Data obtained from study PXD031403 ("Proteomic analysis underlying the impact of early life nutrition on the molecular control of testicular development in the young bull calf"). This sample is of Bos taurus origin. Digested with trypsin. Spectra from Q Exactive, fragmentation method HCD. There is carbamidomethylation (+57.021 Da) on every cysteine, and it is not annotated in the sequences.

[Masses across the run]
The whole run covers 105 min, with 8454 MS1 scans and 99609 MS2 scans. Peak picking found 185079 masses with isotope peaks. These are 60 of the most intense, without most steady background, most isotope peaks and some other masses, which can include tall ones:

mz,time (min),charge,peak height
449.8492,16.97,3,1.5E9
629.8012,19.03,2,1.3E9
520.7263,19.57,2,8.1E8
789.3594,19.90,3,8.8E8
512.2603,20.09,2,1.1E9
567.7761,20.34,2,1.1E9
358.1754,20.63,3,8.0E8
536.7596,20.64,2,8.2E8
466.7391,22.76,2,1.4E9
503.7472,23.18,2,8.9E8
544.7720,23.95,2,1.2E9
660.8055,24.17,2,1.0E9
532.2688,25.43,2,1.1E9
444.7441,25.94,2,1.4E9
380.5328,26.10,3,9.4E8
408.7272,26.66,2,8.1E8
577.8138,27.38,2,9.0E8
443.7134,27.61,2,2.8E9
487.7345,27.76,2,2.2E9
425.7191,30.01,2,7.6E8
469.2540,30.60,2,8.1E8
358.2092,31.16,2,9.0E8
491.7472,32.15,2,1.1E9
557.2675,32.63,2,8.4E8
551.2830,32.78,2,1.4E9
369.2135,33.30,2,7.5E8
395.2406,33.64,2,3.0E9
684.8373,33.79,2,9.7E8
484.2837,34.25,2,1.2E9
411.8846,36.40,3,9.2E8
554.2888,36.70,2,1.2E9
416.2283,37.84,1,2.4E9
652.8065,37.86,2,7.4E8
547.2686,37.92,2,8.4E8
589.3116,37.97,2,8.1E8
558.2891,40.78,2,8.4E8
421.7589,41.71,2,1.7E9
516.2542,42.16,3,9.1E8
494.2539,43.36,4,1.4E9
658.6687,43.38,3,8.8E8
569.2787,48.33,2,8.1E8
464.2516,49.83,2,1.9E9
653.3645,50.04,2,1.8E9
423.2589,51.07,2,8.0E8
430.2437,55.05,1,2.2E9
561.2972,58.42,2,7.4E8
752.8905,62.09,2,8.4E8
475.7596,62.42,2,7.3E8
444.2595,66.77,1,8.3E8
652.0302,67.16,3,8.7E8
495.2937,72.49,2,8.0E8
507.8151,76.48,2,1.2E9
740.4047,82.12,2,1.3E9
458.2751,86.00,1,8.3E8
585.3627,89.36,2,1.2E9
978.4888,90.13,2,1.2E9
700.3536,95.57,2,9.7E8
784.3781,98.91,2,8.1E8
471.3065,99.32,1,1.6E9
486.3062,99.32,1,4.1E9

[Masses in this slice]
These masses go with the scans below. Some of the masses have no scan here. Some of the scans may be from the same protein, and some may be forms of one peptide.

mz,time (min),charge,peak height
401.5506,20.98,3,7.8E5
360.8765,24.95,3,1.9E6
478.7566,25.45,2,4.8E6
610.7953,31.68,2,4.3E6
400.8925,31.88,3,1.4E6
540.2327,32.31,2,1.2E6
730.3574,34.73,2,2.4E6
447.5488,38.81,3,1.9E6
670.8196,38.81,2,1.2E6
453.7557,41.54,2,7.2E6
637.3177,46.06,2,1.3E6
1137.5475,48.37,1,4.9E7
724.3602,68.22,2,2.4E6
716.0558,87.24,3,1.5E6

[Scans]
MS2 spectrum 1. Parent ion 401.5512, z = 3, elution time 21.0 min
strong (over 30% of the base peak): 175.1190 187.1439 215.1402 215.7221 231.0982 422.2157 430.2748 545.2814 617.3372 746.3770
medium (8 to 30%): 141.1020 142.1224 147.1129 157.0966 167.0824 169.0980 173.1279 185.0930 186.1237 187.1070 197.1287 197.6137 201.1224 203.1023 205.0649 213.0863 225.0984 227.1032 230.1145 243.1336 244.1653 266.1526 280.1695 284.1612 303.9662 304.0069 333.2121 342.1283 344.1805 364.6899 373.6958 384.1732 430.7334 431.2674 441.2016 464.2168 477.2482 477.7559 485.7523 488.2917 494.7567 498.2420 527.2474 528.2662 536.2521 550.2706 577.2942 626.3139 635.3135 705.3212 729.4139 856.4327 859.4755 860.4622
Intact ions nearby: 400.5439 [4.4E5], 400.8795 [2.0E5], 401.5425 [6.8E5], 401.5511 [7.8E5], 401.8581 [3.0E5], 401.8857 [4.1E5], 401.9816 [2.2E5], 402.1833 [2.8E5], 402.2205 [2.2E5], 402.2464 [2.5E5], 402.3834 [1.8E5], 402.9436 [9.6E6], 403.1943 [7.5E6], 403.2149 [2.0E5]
Interpretation: ITELEEGRQK 0.99
Interpreted peaks: {"147.1129": "y1", "431.2674": "y3", "488.2917": "y4", "617.3372": "y5", "746.3770": "y6", "373.6958": "y6++", "859.4755": "y7", "494.7567": "y8++", "545.2814": "y9++", "215.1402": "b2", "344.1805": "b3", "364.6899": "y6-H2O++", "485.7523": "y8-H2O++", "197.1287": "b2-H2O", "187.1439": "a2"}

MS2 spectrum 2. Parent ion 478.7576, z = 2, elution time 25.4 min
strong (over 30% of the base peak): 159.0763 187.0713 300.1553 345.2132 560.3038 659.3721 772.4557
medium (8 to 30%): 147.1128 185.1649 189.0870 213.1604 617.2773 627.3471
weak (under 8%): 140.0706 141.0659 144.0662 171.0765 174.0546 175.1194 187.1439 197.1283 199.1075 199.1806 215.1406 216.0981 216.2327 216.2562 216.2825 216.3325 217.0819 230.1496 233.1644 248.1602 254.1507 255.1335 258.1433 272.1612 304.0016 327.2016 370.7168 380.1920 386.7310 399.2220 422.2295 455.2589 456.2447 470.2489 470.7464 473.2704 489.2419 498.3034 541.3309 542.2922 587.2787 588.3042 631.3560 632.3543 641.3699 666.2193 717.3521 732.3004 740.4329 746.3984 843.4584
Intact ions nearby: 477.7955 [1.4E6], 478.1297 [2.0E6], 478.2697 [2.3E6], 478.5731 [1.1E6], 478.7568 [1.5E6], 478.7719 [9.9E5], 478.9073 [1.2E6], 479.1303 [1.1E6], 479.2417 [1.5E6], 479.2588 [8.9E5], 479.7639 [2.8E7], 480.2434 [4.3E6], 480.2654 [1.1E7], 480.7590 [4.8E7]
Interpretation: DTIEHLTK 0.90
Interpreted peaks: {"147.1128": "y1", "248.1602": "y2", "498.3034": "y4", "627.3471": "y5", "740.4329": "y6", "370.7168": "y6++", "217.0819": "b2", "230.1496": "y2-H2O", "189.0870": "a2"}

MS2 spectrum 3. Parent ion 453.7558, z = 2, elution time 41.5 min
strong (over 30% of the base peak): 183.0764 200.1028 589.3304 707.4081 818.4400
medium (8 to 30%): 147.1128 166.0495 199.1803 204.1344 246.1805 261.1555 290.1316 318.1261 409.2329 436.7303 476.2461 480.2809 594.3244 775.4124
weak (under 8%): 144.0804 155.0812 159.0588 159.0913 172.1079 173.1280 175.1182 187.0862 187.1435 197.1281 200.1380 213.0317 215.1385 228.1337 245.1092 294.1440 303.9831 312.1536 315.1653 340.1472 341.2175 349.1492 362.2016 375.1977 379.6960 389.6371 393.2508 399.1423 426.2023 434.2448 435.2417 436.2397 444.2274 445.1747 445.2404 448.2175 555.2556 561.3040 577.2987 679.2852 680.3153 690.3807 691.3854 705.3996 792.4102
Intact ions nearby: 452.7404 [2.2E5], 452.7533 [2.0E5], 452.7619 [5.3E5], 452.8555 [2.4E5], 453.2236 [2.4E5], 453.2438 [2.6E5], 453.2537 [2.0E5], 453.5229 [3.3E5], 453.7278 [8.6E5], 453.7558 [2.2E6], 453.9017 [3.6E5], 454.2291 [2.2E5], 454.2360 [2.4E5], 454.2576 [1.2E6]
Interpretation: AQLNSFVK 0.99
Interpreted peaks: {"147.1128": "y1", "246.1805": "y2", "393.2508": "y3", "480.2809": "y4", "594.3244": "y5", "707.4081": "y6", "200.1028": "b2", "577.2987": "y5-NH3", "690.3807": "y6-NH3", "818.4400": "y7-NH3", "409.2329": "y7-H2O++", "183.0764": "b2-NH3", "172.1079": "a2", "445.2404": "precursor-NH3++", "200.1380": "int. LN-CO", "228.1337": "int. LN", "315.1653": "int. LNS", "349.1492": "int. NSF", "448.2175": "int. NSFV"}

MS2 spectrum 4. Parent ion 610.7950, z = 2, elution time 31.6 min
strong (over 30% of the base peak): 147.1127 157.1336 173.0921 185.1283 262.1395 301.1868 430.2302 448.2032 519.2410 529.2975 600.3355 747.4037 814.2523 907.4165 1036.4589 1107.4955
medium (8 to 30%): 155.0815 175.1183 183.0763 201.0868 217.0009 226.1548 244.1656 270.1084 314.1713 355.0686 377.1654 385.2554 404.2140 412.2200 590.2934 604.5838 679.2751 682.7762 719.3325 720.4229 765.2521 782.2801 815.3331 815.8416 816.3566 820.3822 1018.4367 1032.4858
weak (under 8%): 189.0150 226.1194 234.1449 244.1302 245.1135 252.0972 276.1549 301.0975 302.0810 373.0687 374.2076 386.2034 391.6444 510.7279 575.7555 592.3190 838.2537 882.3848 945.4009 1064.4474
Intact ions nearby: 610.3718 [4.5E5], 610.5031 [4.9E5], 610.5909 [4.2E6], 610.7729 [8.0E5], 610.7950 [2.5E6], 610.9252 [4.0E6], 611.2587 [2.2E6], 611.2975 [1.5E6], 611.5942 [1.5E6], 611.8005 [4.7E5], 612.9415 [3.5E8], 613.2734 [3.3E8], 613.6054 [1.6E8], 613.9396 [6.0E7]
Interpretation: IAESTEWQEK 0.99
Interpreted peaks: {"147.1127": "y1", "276.1549": "y2", "404.2140": "y3", "590.2934": "y4", "719.3325": "y5", "820.3822": "y6", "907.4165": "y7", "1036.4589": "y8", "1107.4955": "y9", "185.1283": "b2", "314.1713": "b3", "386.2034": "y3-H2O", "157.1336": "a2"}

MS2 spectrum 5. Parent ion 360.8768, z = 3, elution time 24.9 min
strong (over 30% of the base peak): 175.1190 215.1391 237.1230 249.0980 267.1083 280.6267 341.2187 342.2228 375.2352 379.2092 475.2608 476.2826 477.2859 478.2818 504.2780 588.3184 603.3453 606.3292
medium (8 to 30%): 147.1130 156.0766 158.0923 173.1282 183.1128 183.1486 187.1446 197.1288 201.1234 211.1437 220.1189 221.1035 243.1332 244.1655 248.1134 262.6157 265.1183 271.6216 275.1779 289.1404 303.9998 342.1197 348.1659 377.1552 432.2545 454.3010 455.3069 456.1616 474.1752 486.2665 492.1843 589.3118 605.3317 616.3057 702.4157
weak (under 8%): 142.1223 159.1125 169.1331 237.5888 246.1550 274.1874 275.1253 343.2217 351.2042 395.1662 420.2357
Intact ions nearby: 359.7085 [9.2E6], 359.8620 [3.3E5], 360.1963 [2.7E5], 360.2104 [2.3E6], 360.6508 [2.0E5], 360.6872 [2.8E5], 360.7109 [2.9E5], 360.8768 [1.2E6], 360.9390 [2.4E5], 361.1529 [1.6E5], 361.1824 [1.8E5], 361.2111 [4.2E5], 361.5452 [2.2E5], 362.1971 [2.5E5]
Interpretation: IQHVVETVR 0.99
Interpreted peaks: {"175.1190": "y1", "274.1874": "y2", "375.2352": "y3", "504.2780": "y4", "603.3453": "y5", "702.4157": "y6", "420.2357": "y7++", "379.2092": "b3", "478.2818": "b4", "158.0923": "y1-NH3", "486.2665": "y4-H2O", "475.2608": "y8-H2O++"}

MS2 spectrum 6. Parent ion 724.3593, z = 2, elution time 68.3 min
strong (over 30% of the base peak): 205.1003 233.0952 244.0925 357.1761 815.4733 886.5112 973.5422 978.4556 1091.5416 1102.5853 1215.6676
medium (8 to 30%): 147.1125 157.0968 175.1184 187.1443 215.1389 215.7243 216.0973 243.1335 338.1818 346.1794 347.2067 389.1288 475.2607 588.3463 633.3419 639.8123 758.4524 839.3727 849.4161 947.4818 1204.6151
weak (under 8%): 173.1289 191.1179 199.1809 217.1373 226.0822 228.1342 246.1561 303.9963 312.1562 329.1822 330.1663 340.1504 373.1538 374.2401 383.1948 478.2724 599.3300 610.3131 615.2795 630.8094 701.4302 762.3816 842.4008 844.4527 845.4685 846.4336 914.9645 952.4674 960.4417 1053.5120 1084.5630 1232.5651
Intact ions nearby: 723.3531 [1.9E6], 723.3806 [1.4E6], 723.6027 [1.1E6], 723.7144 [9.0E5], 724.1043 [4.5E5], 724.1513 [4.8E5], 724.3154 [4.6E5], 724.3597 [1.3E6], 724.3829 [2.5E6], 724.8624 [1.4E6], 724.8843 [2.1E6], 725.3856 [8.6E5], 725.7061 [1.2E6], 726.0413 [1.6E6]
Interpretation: NELLESEMQNLK 0.99
Interpreted peaks: {"147.1125": "y1", "374.2401": "y3", "633.3419": "y5", "762.3816": "y6", "849.4161": "y7", "978.4556": "y8", "1091.5416": "y9", "1204.6151": "y10", "244.0925": "b2", "357.1761": "b3", "960.4417": "y8-H2O", "226.0822": "b2-H2O", "340.1504": "b3-NH3", "216.0973": "a2", "329.1822": "a3", "312.1562": "int. LES-H2O", "330.1663": "int. LES"}
Probably co-isolated: TMLESAGGLIQTAR, 2+, precursor 724.38. Ions: y1 175.1184, b2 233.0952, y2 246.1561, b3 346.1794, y3 347.2067, y4 475.2607, y5 588.3463, y6 701.4302, y7 758.4524, y8 815.4733, y9 886.5112, y10 973.5422, y11 1102.5853, y12 1215.6676

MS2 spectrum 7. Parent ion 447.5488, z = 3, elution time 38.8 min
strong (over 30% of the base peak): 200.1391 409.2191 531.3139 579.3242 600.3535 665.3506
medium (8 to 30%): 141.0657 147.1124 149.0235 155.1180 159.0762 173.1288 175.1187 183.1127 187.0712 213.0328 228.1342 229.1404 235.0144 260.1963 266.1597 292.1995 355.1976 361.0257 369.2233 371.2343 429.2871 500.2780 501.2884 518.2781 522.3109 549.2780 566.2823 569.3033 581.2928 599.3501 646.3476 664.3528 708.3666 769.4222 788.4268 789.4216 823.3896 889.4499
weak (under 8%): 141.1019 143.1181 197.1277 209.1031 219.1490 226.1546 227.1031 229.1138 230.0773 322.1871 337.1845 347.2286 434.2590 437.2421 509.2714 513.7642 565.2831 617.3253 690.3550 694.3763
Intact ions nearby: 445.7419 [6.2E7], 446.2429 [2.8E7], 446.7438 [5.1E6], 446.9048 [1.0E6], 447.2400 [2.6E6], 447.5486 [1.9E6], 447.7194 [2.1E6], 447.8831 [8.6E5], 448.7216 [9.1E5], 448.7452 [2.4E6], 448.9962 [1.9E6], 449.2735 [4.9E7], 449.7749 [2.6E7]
Interpretation: DQAHEELEELK 0.90
Interpreted peaks: {"147.1124": "y1", "260.1963": "y2", "518.2781": "y4", "889.4499": "y7", "513.7642": "y8++", "549.2780": "y9++"}
Probably co-isolated: ADEGISFR, 2+, precursor 447.72. Ions: y1 175.1187, b2 187.0712, y2 322.1871, y3 409.2191, y5 579.3242, y6 708.3666, y7 823.3896

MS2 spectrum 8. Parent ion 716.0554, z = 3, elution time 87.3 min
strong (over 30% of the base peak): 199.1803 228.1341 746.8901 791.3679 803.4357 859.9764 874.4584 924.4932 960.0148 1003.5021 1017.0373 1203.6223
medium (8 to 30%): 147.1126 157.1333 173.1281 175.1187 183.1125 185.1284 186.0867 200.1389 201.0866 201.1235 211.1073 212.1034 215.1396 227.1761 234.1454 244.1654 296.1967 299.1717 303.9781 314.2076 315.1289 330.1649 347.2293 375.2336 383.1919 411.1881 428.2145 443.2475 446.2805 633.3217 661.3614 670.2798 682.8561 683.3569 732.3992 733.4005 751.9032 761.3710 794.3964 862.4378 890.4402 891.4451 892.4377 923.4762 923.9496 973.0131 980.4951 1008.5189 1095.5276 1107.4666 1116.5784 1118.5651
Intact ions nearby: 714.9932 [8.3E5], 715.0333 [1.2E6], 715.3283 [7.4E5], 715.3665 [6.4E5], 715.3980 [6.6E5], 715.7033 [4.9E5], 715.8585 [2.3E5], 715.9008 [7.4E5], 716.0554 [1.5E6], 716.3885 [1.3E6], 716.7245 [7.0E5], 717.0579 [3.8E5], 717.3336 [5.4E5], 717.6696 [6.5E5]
Interpretation: LNAELIQYREDLNQVLSK 0.99
Interpreted peaks: {"147.1126": "y1", "234.1454": "y2", "347.2293": "y3", "682.8561": "y11++", "746.8901": "y12++", "803.4357": "y13++", "859.9764": "y14++", "924.4932": "y15++", "960.0148": "y16++", "1017.0373": "y17++", "228.1341": "b2", "299.1717": "b3", "428.2145": "b4", "215.1396": "y4-NH3++", "1008.5189": "y17-NH3++", "211.1073": "b2-NH3", "411.1881": "b4-NH3", "200.1389": "a2", "173.1281": "int. LS-CO", "183.1125": "int. LS-H2O", "186.0867": "int. NA", "201.0866": "int. AE", "201.1235": "int. LS", "315.1289": "int. NAE", "683.3569": "y11++ 13C"}
Probably co-isolated: LLSLELQEELSR, 2+, precursor 715.40. Ions: y1 175.1187, b2 227.1761, b3 314.2076, y3 375.2336, y5 633.3217, y7 874.4584, y8 1003.5021, y10 1203.6223

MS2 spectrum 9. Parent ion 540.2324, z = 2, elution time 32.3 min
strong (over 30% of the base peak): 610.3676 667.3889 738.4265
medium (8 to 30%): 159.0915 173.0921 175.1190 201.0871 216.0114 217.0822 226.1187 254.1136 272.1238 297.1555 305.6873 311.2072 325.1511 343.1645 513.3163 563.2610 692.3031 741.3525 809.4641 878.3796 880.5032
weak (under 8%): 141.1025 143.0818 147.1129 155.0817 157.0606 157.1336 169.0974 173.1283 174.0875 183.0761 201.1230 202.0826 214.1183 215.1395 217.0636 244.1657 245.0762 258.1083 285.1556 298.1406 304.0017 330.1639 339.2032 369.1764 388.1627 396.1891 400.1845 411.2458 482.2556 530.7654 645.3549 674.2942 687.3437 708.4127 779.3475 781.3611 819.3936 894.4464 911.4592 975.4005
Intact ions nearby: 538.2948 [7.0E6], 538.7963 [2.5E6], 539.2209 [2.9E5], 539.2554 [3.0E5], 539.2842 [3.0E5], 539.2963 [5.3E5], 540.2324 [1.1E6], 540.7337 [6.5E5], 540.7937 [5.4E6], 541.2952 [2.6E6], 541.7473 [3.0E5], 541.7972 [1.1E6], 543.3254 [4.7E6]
Interpretation: NSWEMQER 0.90
Interpreted peaks: {"175.1190": "y1", "563.2610": "y4", "692.3031": "y5", "878.3796": "y6", "202.0826": "b2", "388.1627": "b3", "674.2942": "y5-H2O", "174.0875": "a2", "159.0915": "imm W"}

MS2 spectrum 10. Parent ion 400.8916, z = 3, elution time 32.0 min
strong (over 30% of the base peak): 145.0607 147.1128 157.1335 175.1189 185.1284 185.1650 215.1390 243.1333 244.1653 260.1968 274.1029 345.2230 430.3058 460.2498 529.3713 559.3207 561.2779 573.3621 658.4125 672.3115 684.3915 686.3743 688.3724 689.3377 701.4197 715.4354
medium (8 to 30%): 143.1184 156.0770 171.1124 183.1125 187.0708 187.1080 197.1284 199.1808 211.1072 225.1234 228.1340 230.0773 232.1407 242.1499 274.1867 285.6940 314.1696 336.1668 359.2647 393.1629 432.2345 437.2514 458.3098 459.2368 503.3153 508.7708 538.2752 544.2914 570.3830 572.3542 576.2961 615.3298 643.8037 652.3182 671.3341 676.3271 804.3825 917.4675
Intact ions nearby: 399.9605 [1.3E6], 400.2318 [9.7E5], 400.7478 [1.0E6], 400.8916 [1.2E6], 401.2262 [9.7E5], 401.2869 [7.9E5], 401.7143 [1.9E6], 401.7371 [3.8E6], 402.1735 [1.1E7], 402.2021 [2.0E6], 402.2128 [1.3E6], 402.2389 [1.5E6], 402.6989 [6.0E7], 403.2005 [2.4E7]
Interpretation: LAVLQEERDK 0.90
Interpreted peaks: {"147.1128": "y1", "676.3271": "y5", "804.3825": "y6", "917.4675": "y7", "459.2368": "y7++", "508.7708": "y8++", "544.2914": "y9++", "185.1284": "b2", "157.1335": "a2"}

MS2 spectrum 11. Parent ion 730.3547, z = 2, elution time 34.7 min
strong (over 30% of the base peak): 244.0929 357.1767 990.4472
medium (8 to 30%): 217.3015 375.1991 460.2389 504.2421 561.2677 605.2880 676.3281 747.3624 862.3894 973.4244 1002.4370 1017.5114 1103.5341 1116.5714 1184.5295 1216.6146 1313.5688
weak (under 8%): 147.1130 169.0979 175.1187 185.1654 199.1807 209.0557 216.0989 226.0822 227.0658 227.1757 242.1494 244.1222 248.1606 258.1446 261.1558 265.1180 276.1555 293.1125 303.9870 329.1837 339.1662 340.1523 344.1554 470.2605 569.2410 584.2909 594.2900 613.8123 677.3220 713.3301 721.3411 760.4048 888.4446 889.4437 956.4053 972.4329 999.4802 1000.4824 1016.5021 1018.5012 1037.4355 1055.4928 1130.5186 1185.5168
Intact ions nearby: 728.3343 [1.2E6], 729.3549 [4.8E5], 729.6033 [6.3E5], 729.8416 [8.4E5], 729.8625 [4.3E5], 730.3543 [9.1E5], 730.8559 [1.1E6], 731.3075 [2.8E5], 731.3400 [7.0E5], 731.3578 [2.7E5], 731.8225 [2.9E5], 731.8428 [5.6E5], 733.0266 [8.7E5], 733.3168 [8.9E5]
Interpretation: DQLIQDAATENNK 0.99
Interpreted peaks: {"147.1130": "y1", "261.1558": "y2", "375.1991": "y3", "504.2421": "y4", "605.2880": "y5", "676.3281": "y6", "747.3624": "y7", "862.3894": "y8", "990.4472": "y9", "1103.5341": "y10", "1216.6146": "y11", "244.0929": "b2", "357.1767": "b3", "470.2605": "b4", "972.4329": "y9-H2O", "973.4244": "y9-NH3", "226.0822": "b2-H2O", "227.0658": "b2-NH3", "339.1662": "b3-H2O", "340.1523": "b3-NH3", "216.0989": "a2", "329.1837": "a3", "199.1807": "int. LI-CO", "227.1757": "int. LI", "242.1494": "int. QL"}

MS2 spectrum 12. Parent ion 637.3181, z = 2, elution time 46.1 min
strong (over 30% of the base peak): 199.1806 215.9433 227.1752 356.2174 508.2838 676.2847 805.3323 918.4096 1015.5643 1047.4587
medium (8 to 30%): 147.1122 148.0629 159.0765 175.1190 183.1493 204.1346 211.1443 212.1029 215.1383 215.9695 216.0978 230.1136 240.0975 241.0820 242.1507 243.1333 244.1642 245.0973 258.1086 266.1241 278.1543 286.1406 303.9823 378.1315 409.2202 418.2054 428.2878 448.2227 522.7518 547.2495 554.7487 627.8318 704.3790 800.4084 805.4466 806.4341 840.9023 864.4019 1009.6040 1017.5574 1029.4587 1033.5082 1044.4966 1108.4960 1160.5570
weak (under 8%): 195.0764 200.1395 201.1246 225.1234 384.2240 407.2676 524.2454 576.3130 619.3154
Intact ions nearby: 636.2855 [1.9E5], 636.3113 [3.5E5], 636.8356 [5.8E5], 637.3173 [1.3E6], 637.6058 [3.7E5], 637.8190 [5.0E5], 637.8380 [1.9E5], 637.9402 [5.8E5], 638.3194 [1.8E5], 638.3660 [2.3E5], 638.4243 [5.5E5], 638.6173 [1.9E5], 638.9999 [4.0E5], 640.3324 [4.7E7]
Interpretation: ILELEEENER 0.99
Interpreted peaks: {"175.1190": "y1", "418.2054": "y3", "547.2495": "y4", "676.2847": "y5", "805.3323": "y6", "918.4096": "y7", "1047.4587": "y8", "1160.5570": "y9", "227.1752": "b2", "356.2174": "b3", "1029.4587": "y8-H2O", "199.1806": "a2"}

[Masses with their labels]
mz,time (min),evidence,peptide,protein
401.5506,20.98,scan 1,ITELEEGRQK,GOLGB1
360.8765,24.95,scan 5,IQHVVETVR,GOLGB1
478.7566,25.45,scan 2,DTIEHLTK,GOLGB1
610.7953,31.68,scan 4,IAESTEWQEK,GOLGB1
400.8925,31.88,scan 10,LAVLQEERDK,GOLGB1
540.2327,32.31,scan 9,NSWEMQER,GOLGB1
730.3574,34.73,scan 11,DQLIQDAATENNK,GOLGB1
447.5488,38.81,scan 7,DQAHEELEELK,GOLGB1
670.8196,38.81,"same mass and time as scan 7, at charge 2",DQAHEELEELK,GOLGB1
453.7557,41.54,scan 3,AQLNSFVK,GOLGB1
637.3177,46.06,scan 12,ILELEEENER,GOLGB1
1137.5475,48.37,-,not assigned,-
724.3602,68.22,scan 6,NELLESEMQNLK,GOLGB1
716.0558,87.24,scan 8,LNAELIQYREDLNQVLSK,GOLGB1

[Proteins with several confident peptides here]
- Scans 1, 2, 3, 4, 5, 6, 7, 8, 9, 10, 11 and 12: 12 peptides of Golgin B1 (GOLGB1, A0AAA9T5L8). These scans cover residues 1480-1487, 1510-1519, 1567-1576, 1601-1609, 1658-1667, 1818-1827, 1920-1931, 2426-2433, 2464-2476, 2498-2515, 2717-2727 and 2926-2933 of its 3232 residues.